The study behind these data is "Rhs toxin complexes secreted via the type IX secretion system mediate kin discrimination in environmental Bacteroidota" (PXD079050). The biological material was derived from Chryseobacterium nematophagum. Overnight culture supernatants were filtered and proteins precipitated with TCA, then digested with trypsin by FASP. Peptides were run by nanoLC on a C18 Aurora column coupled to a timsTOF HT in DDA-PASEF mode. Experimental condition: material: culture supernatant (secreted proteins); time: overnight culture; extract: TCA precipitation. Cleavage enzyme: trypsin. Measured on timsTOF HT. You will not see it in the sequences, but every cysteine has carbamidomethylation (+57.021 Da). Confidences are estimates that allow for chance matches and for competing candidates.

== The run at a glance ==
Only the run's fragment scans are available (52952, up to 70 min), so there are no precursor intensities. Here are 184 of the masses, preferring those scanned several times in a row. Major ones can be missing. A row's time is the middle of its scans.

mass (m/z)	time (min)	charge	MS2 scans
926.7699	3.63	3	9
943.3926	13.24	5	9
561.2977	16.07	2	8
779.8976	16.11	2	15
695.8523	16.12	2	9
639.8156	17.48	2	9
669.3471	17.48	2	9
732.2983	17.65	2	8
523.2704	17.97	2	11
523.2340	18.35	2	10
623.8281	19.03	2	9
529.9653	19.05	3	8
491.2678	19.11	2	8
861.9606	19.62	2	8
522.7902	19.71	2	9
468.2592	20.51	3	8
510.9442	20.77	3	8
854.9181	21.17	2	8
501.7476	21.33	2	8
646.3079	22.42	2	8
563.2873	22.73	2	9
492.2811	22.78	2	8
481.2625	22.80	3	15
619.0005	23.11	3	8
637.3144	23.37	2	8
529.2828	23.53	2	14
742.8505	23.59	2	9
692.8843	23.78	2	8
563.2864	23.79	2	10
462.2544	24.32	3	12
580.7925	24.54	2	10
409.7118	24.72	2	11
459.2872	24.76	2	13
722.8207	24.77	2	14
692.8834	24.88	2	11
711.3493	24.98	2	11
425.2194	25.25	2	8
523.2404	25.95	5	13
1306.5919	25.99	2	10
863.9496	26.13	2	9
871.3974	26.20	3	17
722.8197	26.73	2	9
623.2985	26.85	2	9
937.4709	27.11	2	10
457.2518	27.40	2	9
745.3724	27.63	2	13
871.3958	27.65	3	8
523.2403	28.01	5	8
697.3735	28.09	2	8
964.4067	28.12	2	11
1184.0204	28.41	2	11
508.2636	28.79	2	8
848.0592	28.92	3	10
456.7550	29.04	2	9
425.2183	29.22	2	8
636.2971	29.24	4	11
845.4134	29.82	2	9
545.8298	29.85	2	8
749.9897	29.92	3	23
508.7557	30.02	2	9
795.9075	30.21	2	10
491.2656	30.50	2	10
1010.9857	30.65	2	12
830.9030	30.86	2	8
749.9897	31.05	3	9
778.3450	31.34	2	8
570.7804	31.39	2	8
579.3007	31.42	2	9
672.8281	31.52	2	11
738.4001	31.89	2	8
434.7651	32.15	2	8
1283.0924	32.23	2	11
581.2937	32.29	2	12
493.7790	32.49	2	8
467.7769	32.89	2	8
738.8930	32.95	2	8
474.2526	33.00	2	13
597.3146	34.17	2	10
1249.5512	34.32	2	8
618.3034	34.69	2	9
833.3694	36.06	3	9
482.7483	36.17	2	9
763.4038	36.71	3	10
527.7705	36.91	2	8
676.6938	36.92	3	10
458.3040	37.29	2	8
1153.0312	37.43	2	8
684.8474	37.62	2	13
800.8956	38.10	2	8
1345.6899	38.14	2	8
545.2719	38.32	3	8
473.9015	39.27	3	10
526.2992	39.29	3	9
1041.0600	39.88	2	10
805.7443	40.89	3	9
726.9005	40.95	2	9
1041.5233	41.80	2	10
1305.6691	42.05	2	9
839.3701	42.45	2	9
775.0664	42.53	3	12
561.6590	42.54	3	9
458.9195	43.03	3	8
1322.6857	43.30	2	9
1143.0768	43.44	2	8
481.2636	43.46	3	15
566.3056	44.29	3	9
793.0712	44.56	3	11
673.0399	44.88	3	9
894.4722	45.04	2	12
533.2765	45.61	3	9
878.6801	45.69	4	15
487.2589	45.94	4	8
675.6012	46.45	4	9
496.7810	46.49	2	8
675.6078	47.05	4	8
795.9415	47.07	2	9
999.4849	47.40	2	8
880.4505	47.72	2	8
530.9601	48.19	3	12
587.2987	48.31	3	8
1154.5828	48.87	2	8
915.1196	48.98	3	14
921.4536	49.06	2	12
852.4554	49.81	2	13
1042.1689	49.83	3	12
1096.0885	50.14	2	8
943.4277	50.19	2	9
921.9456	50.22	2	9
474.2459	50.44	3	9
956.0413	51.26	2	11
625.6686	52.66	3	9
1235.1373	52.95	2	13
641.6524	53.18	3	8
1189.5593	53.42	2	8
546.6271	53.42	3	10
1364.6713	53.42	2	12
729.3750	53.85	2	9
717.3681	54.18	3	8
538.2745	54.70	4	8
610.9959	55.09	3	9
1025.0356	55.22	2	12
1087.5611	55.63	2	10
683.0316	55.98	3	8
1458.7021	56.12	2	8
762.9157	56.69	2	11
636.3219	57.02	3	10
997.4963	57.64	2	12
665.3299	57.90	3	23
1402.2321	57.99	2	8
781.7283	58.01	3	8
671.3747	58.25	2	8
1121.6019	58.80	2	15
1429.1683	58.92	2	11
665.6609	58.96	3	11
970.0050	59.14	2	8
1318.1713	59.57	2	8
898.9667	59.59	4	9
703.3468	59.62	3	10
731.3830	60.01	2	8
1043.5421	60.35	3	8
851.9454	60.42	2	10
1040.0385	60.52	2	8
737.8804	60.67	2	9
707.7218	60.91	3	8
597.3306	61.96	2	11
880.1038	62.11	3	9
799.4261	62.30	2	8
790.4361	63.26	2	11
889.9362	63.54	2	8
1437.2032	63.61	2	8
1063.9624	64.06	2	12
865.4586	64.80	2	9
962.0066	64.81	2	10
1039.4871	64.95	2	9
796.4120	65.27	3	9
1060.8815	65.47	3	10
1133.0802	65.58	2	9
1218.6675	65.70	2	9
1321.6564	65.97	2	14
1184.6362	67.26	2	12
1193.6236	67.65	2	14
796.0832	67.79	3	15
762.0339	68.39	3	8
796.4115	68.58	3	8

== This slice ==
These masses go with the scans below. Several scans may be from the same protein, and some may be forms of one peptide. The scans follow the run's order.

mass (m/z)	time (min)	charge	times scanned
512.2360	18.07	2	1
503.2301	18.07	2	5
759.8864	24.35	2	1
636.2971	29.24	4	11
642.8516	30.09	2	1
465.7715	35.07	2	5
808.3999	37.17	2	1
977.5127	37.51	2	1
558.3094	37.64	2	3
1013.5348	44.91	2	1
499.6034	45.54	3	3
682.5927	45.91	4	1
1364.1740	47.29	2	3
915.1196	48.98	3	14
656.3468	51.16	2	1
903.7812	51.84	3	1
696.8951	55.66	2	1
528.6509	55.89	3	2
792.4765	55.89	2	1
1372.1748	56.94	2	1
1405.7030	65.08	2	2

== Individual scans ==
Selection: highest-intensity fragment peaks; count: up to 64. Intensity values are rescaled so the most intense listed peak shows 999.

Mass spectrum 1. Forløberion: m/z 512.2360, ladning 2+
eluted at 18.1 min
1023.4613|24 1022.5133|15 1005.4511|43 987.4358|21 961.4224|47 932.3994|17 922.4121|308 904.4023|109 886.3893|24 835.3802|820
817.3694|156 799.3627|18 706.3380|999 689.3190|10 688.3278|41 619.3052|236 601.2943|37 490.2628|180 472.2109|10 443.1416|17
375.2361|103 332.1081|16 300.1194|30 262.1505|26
Peak annotations: y2 262.1505, y3 375.2361, y4 490.2628, y5 619.3052, y6 706.3380, y7 835.3802, y8 922.4121, y5-H2O 601.2943, y6-H2O 688.3278, y7-H2O 817.3694, y8-H2O 904.4023, b3-H2O 300.1194, p 1023.4613, int(SED) 332.1081
Likeliest peptide: TSESEDLSR (99%)
Protein: DUF4377 domain-containing protein (D1632_17330, A0A3M7L5R5)

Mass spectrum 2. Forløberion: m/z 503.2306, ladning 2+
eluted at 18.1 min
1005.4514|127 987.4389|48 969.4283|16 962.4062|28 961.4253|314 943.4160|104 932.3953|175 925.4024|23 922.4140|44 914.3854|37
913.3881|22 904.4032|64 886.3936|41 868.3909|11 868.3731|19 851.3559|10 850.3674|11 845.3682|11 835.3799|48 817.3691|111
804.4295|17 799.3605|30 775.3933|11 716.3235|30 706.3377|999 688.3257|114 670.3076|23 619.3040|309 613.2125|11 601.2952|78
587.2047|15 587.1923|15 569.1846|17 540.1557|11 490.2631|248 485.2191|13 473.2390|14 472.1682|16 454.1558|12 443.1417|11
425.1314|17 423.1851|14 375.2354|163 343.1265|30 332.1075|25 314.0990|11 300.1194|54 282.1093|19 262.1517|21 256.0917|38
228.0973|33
Peak annotations: no assignments
Likeliest peptide: unidentified

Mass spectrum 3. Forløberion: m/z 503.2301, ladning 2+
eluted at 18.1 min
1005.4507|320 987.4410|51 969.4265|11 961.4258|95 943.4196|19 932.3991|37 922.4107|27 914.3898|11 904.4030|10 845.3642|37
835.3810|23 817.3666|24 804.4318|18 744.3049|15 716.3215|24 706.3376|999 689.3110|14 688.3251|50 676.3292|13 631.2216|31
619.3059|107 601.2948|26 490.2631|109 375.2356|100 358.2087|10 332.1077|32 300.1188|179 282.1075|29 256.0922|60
Against scan 1, this peptide measures about 18.01 Da lighter. Shared peaks include scan 1's y3, y4, y5, y6, y7 and y8.
Peak annotations: y3 375.2356, y4 490.2631, y5 619.3059, y6 706.3376, y7 835.3810, y8 922.4107, b3 300.1188, b6 631.2216, b7 744.3049, y3-NH3 358.2087, y5-H2O 601.2948, y6-H2O 688.3251, y6-NH3 689.3110, y7-H2O 817.3666, y8-H2O 904.4030, b3-H2O 282.1075, p 1005.4507, int(SED) 332.1077
Likeliest peptide: T[Dehydrated]SESEDLSR (80%); else TS[Dehydrated]ESEDLSR (10%)
These differ only in where the modification sits.
Protein: DUF4377 domain-containing protein (D1632_17330, A0A3M7L5R5)

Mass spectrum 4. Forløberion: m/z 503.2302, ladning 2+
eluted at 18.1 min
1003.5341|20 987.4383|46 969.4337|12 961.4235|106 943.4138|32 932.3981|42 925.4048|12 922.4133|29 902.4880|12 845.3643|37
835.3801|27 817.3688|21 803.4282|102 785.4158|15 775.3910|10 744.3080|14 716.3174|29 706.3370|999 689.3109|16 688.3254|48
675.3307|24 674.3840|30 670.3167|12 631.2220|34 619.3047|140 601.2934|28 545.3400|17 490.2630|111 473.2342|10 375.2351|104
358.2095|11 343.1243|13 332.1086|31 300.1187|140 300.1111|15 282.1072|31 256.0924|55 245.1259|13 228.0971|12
Against scan 1, the neutral mass is about 18.01 Da lighter. The peaks in common include scan 1's y3, y4, y5, y6, y7 and y8.
Peak annotations: y3 375.2351, y4 490.2630, y5 619.3047, y6 706.3370, y7 835.3801, y8 922.4133, b3 300.1187, b6 631.2220, b7 744.3080, y2-NH3 245.1259, y3-NH3 358.2095, y4-NH3 473.2342, y5-H2O 601.2934, y6-H2O 688.3254, y6-NH3 689.3109, y7-H2O 817.3688, b3-H2O 282.1072, int(SED) 332.1086
Likeliest peptide: T[Dehydrated]SESEDLSR (85%); else none of these (15%)
Protein: DUF4377 domain-containing protein (D1632_17330, A0A3M7L5R5)

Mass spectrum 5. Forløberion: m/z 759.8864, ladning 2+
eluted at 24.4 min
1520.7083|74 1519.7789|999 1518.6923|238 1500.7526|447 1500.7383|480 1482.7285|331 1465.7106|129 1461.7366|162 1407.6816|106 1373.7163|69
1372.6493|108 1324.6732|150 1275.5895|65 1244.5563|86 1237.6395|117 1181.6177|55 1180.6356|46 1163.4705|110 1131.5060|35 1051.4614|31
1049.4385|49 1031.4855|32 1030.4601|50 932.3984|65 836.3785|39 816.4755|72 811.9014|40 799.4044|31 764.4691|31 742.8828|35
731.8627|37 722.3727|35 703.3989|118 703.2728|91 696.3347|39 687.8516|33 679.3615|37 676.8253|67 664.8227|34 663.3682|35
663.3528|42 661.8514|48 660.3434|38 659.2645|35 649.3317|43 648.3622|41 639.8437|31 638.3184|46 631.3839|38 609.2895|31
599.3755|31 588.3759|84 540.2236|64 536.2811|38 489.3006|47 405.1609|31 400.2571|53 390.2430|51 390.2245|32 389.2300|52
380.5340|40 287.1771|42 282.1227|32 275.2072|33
Peak annotations: y2 275.2072, y4 489.3006, y5 588.3759, y6 703.3989, y7 816.4755, y10 1180.6356, y11 1237.6395, y12 1324.6732, y13 1461.7366, b3 282.1227, b6 540.2236, b7 703.2728, b10 1030.4601, b12 1244.5563, b13 1372.6493, y13-H2O(2+) 722.3727
Likeliest peptide: GHSGSNYIDVVDKK (99%)
Protein: Uncharacterized protein (D1632_15610, A0A3M7L888)

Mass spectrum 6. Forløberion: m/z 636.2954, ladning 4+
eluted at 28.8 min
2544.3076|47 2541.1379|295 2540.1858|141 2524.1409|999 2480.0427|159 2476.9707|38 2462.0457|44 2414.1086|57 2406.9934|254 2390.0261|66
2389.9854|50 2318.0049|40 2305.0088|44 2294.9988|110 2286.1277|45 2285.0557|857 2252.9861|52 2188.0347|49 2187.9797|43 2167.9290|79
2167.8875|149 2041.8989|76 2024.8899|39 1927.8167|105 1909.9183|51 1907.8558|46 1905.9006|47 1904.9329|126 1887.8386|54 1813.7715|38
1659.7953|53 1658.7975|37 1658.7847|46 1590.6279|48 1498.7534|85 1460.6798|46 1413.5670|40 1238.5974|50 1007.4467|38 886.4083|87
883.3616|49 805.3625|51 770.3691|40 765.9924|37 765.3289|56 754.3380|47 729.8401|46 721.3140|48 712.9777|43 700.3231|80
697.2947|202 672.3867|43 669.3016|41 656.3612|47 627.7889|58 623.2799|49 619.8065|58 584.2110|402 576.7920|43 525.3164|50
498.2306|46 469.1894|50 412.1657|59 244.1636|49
Peak annotations: no assignments
Likeliest peptide: unassigned

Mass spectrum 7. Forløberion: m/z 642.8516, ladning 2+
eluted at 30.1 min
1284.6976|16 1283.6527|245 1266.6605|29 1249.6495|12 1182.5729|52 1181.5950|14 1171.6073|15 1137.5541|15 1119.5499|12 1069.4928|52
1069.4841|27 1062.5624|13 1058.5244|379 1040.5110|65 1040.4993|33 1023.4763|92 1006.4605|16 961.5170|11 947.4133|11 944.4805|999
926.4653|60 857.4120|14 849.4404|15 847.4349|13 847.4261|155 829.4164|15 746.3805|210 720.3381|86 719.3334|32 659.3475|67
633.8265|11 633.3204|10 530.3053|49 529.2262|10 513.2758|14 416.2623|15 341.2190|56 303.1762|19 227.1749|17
Peak annotations: y2 303.1762, y3 416.2623, y4 530.3053, y5 659.3475, y6 746.3805, y7 847.4261, y8 944.4805, y9 1058.5244, y10 1171.6073, b2 227.1749, b3 341.2190, y4-NH3 513.2758, y7-H2O 829.4164, y8-H2O 926.4653, y9-H2O 1040.5110, p 1284.6976, int(PTSEN) 529.2262
Likeliest peptide: LLNPTSENLQR (99%)
Protein: DUF4377 domain-containing protein (D1632_17330, A0A3M7L5R5)

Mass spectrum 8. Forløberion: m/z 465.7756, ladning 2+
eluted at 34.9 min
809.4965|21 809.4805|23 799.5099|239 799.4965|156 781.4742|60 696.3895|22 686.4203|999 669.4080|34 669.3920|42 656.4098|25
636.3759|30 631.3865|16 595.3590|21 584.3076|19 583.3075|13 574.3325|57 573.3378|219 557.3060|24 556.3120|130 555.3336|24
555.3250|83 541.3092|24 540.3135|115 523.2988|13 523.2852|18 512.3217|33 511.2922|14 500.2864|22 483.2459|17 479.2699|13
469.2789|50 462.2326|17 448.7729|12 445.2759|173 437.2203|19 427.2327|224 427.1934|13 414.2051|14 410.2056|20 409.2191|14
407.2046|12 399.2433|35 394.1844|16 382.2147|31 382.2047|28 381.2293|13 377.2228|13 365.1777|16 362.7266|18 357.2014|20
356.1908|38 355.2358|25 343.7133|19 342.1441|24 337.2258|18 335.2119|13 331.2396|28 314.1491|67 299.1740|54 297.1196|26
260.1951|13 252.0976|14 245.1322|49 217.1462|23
Peak annotations: y2 260.1951, y3 331.2396, y4 445.2759, y5 573.3378, y6 686.4203, y6(2+) 343.7133, y7 799.5099, b2 245.1322, y5-NH3 556.3120, y6-NH3 669.3920, int(NAL) 299.1740, int(QNA) 314.1491, int(LIQ) 355.2358, int(IQN) 356.1908, int(IQNA) 427.2327, int(LIQN) 469.2789
Likeliest peptide: MLIQNALK (99%)
Protein: N5-carboxyaminoimidazole ribonucleotide synthase (purK, A0A3M7LAE3)

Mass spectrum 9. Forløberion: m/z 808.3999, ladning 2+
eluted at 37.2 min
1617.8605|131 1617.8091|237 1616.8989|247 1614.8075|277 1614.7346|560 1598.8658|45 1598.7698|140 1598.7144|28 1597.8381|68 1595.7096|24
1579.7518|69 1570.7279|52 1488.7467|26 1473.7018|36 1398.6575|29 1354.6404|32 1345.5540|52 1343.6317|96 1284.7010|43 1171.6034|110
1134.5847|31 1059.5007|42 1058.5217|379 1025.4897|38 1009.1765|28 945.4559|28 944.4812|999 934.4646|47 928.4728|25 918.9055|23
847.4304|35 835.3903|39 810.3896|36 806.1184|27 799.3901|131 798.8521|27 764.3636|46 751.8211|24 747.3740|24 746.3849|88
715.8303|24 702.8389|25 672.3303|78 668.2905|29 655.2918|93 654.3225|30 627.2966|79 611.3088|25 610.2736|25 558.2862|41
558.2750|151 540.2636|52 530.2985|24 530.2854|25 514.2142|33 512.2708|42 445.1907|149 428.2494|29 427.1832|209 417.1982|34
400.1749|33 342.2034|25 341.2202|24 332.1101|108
Compared with scan 7, this peptide measures about 331.10 Da heavier. Recurring here: scan 7's y4, y6, y7, y8, y9 and y10. Moved by the same mass: that scan's b2 to 558.2750 (b5 here), b3 to 672.3303 (b6 here).
Peak annotations: y4 530.2985, y6 746.3849, y7 847.4304, y8 944.4812, y9 1058.5217, y10 1171.6034, y11 1284.7010, b3 332.1101, b4 445.1907, b5 558.2750, b6 672.3303, b4-H2O 427.1832, b5-H2O 540.2636, b6-NH3 655.2918, a4 417.1982, a5 530.2854, p-H2O(2+) 799.3901, int(LLN) 341.2202, int(SLLN) 428.2494
Likeliest peptide: DESLLNPTSENLQR (99%)
Protein: DUF4377 domain-containing protein (D1632_17330, A0A3M7L5R5)

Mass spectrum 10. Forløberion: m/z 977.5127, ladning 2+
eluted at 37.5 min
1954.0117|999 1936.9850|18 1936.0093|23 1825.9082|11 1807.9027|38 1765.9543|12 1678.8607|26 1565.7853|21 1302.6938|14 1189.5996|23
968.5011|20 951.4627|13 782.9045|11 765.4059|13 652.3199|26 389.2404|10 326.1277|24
Peak annotations: y3 389.2404, y10 1189.5996, y11 1302.6938, y15 1765.9543, b3 326.1277, b6 652.3199, b7 765.4059, b9 951.4627, b14 1565.7853, b15 1678.8607, b16 1807.9027, p-H2O(2+) 968.5011, p 1954.0117
Likeliest peptide: MGHINVLADSREELLEK (99%)
Protein: N5-carboxyaminoimidazole ribonucleotide synthase (purK, A0A3M7LAE3)

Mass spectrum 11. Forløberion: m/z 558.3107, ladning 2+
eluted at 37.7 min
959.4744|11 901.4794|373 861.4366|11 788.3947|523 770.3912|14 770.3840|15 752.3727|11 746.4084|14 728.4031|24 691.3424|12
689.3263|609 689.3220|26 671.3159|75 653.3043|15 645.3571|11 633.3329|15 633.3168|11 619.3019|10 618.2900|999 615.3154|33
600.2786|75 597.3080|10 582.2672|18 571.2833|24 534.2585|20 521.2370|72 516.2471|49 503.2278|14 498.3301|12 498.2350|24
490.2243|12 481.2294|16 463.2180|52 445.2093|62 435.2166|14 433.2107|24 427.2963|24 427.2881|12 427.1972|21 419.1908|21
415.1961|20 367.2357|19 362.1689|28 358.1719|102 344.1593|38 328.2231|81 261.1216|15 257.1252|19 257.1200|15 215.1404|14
Peak annotations: y2 257.1252, y3 358.1719, y4 521.2370, y5 618.2900, y6 689.3263, y7 788.3947, y8 901.4794, b2 215.1404, b3 328.2231, b4 427.2881, b5 498.3301, y4-H2O 503.2278, y5-H2O 600.2786, y6-H2O 671.3159, y7-H2O 770.3840, int(PY) 261.1216, int(PYT-H2O) 344.1593, int(PYT) 362.1689, int(APYT) 433.2107, int(PYTT) 463.2180
Likeliest peptide: TLIVAPYTTH (99%)
Protein: DUF4377 domain-containing protein (D1632_17330, A0A3M7L5R5)

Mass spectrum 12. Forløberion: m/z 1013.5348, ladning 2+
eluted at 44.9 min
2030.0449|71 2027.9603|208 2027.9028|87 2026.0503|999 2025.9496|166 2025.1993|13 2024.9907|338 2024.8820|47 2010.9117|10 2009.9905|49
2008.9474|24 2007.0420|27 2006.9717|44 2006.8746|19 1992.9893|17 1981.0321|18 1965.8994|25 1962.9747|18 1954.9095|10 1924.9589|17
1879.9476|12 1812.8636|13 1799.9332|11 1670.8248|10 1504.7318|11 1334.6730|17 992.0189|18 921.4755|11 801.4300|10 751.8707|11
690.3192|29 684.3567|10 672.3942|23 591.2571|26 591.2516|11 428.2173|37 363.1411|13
Peak annotations: y6 672.3942, y7 801.4300, b16 1879.9476, p 2026.0503
Likeliest peptide: TPEDLQNIWKEPSVIEK (60%); else none of these (40%)
Protein: N5-carboxyaminoimidazole ribonucleotide synthase (purK, A0A3M7LAE3), if the peptide is right

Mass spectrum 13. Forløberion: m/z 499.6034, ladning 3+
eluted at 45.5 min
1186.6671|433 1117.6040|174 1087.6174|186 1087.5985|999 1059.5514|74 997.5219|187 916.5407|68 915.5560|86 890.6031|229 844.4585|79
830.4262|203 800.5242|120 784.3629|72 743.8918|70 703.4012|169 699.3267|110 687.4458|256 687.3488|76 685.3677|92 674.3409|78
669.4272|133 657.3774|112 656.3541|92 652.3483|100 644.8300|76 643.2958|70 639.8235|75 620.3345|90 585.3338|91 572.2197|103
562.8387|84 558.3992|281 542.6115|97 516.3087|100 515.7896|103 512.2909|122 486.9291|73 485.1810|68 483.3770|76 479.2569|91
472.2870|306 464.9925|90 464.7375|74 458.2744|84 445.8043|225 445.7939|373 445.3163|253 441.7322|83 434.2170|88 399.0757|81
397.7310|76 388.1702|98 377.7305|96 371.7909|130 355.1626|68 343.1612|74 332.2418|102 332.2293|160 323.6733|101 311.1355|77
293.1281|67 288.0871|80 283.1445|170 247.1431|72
Peak annotations: y3 332.2293, y4 445.3163, y5 558.3992, y6 687.4458, y7 800.5242, y8 915.5560, y8(2+) 458.2744, y9(2+) 515.7896, y10 1087.5985, y11 1186.6671, b2 311.1355, y6-H2O 669.4272, y11-NH3(2+) 585.3338, b2-H2O 293.1281, a2 283.1445
Likeliest peptide: YFVGDDLELLKGK (99%)
Protein: Uncharacterized protein (D1632_15610, A0A3M7L888)

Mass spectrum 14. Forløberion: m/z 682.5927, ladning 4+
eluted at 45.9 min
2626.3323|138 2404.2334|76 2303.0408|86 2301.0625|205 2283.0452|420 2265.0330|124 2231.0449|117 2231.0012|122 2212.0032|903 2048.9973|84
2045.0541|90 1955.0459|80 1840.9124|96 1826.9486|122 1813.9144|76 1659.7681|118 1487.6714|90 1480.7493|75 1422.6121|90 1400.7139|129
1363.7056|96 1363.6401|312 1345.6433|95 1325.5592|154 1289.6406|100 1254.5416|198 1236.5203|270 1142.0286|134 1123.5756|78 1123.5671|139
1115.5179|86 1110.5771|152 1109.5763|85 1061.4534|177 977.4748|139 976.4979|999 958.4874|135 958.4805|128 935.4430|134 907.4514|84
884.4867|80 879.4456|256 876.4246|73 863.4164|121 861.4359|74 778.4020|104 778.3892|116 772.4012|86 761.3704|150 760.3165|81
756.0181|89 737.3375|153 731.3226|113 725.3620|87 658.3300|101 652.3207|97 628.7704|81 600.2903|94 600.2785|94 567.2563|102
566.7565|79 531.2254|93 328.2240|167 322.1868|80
Peak annotations: y6 778.3892, y7 879.4456, y8 976.4979, y9 1123.5671, y18(2+) 1115.5179, y19 2301.0625, y22 2626.3323, b3 328.2240, b15(2+) 876.4246, y6-NH3 761.3704, y7-H2O 861.4359, y8-H2O 958.4874, y11-H2O 1289.6406, y18-H2O 2212.0032, y19-H2O 2283.0452, y19-H2O(2+) 1142.0286, int(PYTTH) 600.2785, int(PFPTQC) 731.3226
Likeliest peptide: TLIVAPYTTHCYSPFPTQCLMVK (90%)
Protein: DUF4377 domain-containing protein (D1632_17330, A0A3M7L5R5)

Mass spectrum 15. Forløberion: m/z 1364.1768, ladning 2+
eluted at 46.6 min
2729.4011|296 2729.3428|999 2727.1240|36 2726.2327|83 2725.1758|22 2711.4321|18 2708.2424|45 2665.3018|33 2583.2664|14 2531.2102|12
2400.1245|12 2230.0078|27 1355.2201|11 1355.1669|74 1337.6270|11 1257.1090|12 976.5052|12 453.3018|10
Peak annotations: y8 976.5052, y18 2230.0078, y20 2400.1245, y21(2+) 1257.1090, p-H2O(2+) 1355.1669
Likeliest peptide: TLIVAPYTTHCYSPFPTQCLMVK (60%); else none of these (40%)
Protein: DUF4377 domain-containing protein (D1632_17330, A0A3M7L5R5), if the peptide is right

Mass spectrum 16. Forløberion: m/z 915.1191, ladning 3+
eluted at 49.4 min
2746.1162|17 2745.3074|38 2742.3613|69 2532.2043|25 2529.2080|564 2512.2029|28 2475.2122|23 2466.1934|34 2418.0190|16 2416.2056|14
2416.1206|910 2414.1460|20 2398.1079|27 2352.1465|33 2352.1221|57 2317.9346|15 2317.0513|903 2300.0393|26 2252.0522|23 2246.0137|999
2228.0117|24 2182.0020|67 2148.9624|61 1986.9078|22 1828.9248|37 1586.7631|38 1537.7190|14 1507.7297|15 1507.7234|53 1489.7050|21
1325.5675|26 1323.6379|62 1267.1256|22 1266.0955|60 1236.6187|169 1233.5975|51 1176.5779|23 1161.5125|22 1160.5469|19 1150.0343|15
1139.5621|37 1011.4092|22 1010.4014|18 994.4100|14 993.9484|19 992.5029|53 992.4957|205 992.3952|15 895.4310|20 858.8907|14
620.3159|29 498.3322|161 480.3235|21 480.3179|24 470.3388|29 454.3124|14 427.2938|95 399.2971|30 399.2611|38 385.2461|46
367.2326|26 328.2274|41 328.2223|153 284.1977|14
Relative to scan 14, the neutral mass is about 15.99 Da heavier. Shared peaks include scan 14's b3. Shifted by that mass: that scan's y7 to 895.4310, y8 to 992.4957, y9 to 1139.5621, y19 to 2317.0513.
Peak annotations: y7 895.4310, y8 992.4957, y9 1139.5621, y10 1236.6187, y11 1323.6379, y17 2148.9624, y18 2246.0137, y19 2317.0513, y20 2416.1206, y21 2529.2080, b3 328.2223, b4 427.2938, b5 498.3322, b13 1507.7234, y18-H2O 2228.0117, y19-NH3 2300.0393, y19-H2O(2+) 1150.0343, y20-CH4SO 2352.1221, y20-H2O 2398.1079, y21-NH3 2512.2029, b5-H2O 480.3179, b11-H2O(2+) 620.3159, b13-H2O 1489.7050, b14-H2O 1586.7631, a4 399.2971, a5 470.3388, int(IVA) 284.1977
Likeliest peptide: TLIVAPYTTHCYSPFPTQCLM[Oxidation]VK (90%)
Protein: DUF4377 domain-containing protein (D1632_17330, A0A3M7L5R5)

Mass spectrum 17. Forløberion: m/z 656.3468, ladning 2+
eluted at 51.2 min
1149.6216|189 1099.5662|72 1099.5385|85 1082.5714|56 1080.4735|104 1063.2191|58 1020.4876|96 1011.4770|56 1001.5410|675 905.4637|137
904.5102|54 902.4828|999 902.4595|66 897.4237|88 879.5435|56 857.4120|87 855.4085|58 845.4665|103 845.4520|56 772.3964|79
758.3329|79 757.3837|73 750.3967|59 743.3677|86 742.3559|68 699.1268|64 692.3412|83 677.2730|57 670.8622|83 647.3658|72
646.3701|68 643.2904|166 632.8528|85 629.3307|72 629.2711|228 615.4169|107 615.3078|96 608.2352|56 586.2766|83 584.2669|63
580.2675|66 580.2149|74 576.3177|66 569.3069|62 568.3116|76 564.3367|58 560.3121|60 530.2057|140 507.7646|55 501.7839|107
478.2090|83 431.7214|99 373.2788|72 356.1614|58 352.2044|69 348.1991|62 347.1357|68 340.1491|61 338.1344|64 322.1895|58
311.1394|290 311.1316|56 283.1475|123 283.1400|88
Relative to scan 13, the neutral mass is about 185.11 Da lighter. Shared peaks include scan 13's b2. Moved by the same mass: that scan's y7 to 615.4169 (y5 here), y10 to 902.4828 (y8 here), y11 to 1001.5410 (y9 here).
Peak annotations: y3 373.2788, y5 615.4169, y7 845.4665, y8 902.4828, y9 1001.5410, b2 311.1394, a2 283.1475
Likeliest peptide: YFVGDDLELLK (99%)
Protein: Uncharacterized protein (D1632_15610, A0A3M7L888)

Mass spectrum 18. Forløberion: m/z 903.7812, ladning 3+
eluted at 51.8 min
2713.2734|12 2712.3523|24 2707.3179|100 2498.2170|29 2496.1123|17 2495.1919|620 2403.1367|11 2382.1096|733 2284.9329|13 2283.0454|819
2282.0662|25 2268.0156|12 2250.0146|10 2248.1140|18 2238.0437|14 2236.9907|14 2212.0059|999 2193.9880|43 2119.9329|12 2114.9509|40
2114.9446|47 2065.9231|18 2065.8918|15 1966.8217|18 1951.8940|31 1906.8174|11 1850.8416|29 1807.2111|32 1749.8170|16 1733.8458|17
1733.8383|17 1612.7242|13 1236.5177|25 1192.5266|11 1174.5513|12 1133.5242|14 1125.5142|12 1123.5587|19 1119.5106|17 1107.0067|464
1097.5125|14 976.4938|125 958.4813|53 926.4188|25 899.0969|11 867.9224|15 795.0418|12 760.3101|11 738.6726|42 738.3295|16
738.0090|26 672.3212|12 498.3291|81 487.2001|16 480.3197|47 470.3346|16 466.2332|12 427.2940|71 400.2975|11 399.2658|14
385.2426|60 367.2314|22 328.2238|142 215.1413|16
Compared with scan 14, this peptide measures about 18.02 Da lighter. Shared peaks include that scan's b3, y8 and y9. Moved by the same mass: scan 14's y19 to 2283.0454.
Peak annotations: y8 976.4938, y9 1123.5587, y13 1612.7242, y15 1850.8416, y16 1951.8940, y17 2114.9509, y18 2212.0059, y19 2283.0454, y20 2382.1096, y21 2495.1919, b2 215.1413, b3 328.2238, b4 427.2940, b5 498.3291, b15 1733.8383, y8-H2O 958.4813, y18-H2O 2193.9880, b5-H2O 480.3197, a5 470.3346, int(PTQC) 487.2001, int(PYTTHC) 760.3101
Likeliest peptide: TLIVAPYTTHCYS[Dehydrated]PFPTQCLMVK (65%); else TLIVAPYTT[Dehydrated]HCYSPFPTQCLMVK (15%); else none of these (20%)
These differ only in where the modification sits.
Protein: DUF4377 domain-containing protein (D1632_17330, A0A3M7L5R5), if the peptide is right

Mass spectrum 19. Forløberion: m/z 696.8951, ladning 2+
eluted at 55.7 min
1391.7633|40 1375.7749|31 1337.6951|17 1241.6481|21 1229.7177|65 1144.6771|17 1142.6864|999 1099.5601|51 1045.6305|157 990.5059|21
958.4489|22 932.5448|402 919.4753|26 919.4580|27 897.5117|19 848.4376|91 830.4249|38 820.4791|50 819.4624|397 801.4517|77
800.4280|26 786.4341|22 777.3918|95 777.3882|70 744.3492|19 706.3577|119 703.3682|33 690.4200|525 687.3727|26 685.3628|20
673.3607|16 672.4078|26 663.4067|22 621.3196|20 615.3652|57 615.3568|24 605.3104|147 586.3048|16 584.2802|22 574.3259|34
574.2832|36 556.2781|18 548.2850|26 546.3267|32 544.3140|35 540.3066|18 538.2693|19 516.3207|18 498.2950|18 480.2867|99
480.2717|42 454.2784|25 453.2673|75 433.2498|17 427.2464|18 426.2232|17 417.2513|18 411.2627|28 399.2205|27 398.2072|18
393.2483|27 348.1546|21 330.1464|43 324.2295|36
Peak annotations: y3 393.2483, y4 480.2867, y6 690.4200, y7 819.4624, y8 932.5448, y9 1045.6305, y10 1142.6864, y11 1229.7177, y11(2+) 615.3568, b3 348.1546, b5 574.3259, b6 703.3682, b7 800.4280, y6-H2O 672.4078, y7-H2O 801.4517, b3-H2O 330.1464, b6-H2O 685.3628, a5 546.3267, int(PLL) 324.2295, int(SPLL) 411.2627, int(PISFV) 544.3140, int(PLLEPI) 663.4067
Likeliest peptide: YSPLLEPISFVK (99%)
Protein: Uncharacterized protein (D1632_15610, A0A3M7L888)

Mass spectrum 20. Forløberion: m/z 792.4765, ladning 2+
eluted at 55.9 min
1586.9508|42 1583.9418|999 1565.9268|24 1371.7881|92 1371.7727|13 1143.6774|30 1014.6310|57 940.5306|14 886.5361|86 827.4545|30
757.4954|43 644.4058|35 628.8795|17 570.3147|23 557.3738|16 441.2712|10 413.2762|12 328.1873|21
Peak annotations: y5 557.3738, y6 644.4058, y7 757.4954, y8 886.5361, y9 1014.6310, y10 1143.6774, y11(2+) 628.8795, y12 1371.7881, b3 328.1873, b4 441.2712, b5 570.3147, b7 827.4545, b8 940.5306, a4 413.2762, p 1583.9418
Likeliest peptide: LVDIEKELSVIVAR (99%)
Protein: N5-carboxyaminoimidazole ribonucleotide synthase (purK, A0A3M7LAE3)

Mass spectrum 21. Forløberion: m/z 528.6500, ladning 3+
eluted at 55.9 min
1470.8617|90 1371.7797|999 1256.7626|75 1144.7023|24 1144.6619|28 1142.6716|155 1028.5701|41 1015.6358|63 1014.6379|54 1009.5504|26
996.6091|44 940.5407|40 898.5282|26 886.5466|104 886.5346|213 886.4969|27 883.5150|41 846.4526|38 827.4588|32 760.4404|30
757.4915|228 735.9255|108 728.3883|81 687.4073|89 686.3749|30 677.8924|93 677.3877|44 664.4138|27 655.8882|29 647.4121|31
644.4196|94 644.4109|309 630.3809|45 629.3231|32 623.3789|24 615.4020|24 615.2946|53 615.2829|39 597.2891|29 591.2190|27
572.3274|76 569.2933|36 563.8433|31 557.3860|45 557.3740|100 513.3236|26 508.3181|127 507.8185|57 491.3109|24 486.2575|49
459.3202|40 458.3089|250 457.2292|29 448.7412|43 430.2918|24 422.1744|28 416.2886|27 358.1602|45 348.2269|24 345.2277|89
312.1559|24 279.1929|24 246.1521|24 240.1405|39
The same neutral mass as scan 20, at another charge and at about the same time. Recurring here: scan 20's b7, b8, y5, y6, y7, y8, y9 and y12.
Peak annotations: y2 246.1521, y3 345.2277, y4 458.3089, y5 557.3740, y5(2+) 279.1929, y6 644.4109, y7 757.4915, y8 886.5346, y9 1014.6379, y9(2+) 507.8185, y11 1256.7626, y12 1371.7797, y13 1470.8617, y13(2+) 735.9255, b7 827.4588, b8 940.5407, y9-H2O 996.6091, y12-H2O(2+) 677.3877, y12-NH3(2+) 677.8924, b9-H2O 1009.5504, int(DIE) 358.1602, int(VDIE) 457.2292, int(DIEK) 486.2575, y9 isotope 1015.6358
Likeliest peptide: LVDIEKELSVIVAR (99%)
Protein: N5-carboxyaminoimidazole ribonucleotide synthase (purK, A0A3M7LAE3)

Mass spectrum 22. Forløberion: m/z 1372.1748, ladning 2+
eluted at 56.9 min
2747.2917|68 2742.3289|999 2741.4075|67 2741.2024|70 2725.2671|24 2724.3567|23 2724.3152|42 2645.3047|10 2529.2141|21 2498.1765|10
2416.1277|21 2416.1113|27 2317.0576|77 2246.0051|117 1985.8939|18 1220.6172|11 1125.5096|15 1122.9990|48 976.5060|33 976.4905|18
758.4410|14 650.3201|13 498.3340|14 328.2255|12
Same neutral mass as scan 16, in a different charge state, but 8 min later. The peaks in common include scan 16's b3, b5, y18, y19, y20 and y21.
Peak annotations: y16 1985.8939, y18 2246.0051, y19 2317.0576, y20 2416.1113, y21 2529.2141, b3 328.2255, b5 498.3340, b7 758.4410, b21 2498.1765
Likeliest peptide: TLIVAPYTTHCYSPFPTQCLM[Oxidation]VK (65%); else TLIVAPYTTH[Oxidation]CYSPFPTQCLMVK (25%)
These differ only in where the modification sits.
Protein: DUF4377 domain-containing protein (D1632_17330, A0A3M7L5R5)

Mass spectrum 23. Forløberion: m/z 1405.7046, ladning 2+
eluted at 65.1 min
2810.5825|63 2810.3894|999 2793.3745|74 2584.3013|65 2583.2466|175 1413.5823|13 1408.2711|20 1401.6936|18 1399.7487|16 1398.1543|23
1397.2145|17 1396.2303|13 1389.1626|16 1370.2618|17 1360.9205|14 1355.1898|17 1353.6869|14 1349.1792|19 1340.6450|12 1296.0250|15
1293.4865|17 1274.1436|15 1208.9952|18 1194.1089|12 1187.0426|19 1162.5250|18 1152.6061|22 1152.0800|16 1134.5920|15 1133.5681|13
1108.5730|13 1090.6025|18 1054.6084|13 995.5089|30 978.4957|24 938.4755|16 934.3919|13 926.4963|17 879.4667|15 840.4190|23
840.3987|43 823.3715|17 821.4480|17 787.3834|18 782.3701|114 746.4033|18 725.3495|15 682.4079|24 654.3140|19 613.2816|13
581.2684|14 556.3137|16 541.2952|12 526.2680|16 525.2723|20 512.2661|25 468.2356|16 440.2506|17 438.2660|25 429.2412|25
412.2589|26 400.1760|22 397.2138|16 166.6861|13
Peak annotations: y5 525.2723, y6 654.3140, y7 725.3495, y8 782.3701, y11 1108.5730, y25 2583.2466, b4 438.2660, b8 840.4190, b13 1401.6936, b8-NH3 823.3715, b11-H2O 1133.5681, p 2810.3894
Likeliest peptide: NLPLADTDPLTYSGMLNLVGAEGYTGK (90%)
Protein: N5-carboxyaminoimidazole ribonucleotide synthase (purK, A0A3M7LAE3)

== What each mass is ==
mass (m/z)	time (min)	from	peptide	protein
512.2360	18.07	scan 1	TSESEDLSR	DUF4377 domain-containing protein (A0A3M7L5R5)
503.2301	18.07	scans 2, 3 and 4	T[Dehydrated]SESEDLSR	DUF4377 domain-containing protein (A0A3M7L5R5)
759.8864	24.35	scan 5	GHSGSNYIDVVDKK	Uncharacterized protein (A0A3M7L888)
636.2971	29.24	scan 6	unknown	-
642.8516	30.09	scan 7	LLNPTSENLQR	DUF4377 domain-containing protein (A0A3M7L5R5)
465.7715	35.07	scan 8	MLIQNALK	purK
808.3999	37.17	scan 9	DESLLNPTSENLQR	DUF4377 domain-containing protein (A0A3M7L5R5)
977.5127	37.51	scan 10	MGHINVLADSREELLEK	purK
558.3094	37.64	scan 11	TLIVAPYTTH	DUF4377 domain-containing protein (A0A3M7L5R5)
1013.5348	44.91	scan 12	TPEDLQNIWKEPSVIEK (uncertain)	purK, if the peptide is right
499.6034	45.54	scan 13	YFVGDDLELLKGK	Uncharacterized protein (A0A3M7L888)
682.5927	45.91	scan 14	TLIVAPYTTHCYSPFPTQCLMVK	DUF4377 domain-containing protein (A0A3M7L5R5)
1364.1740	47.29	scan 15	TLIVAPYTTHCYSPFPTQCLMVK (uncertain)	DUF4377 domain-containing protein (A0A3M7L5R5), if the peptide is right
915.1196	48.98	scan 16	TLIVAPYTTHCYSPFPTQCLM[Oxidation]VK	DUF4377 domain-containing protein (A0A3M7L5R5)
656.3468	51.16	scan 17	YFVGDDLELLK	Uncharacterized protein (A0A3M7L888)
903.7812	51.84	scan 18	TLIVAPYTTHCYS[Dehydrated]PFPTQCLMVK (uncertain)	DUF4377 domain-containing protein (A0A3M7L5R5), if the peptide is right
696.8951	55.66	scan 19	YSPLLEPISFVK	Uncharacterized protein (A0A3M7L888)
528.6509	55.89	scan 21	LVDIEKELSVIVAR	purK
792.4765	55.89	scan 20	LVDIEKELSVIVAR	purK
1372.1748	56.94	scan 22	TLIVAPYTTHCYSPFPTQCLM[Oxidation]VK (site uncertain)	DUF4377 domain-containing protein (A0A3M7L5R5)
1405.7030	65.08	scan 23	NLPLADTDPLTYSGMLNLVGAEGYTGK	purK

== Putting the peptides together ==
- Scans 1, 3, 4, 7, 9, 11, 14, 16 and 22: 5 peptides of DUF4377 domain-containing protein (D1632_17330, A0A3M7L5R5). These scans cover residues 24-46 and 96-118 of its 177 residues. Scans 15 and 18 may belong here too.
- Scans 5, 13, 17 and 19: 4 peptides of Uncharacterized protein (D1632_15610, A0A3M7L888). These scans cover residues 29-41, 77-90 and 163-174 of its 273 residues.
- Scans 8, 10, 20, 21 and 23: 4 peptides of N5-carboxyaminoimidazole ribonucleotide synthase (purK, A0A3M7LAE3). These scans cover residues 14-21, 168-181, 284-310 and 341-357 of its 371 residues. Scan 12 may belong here too.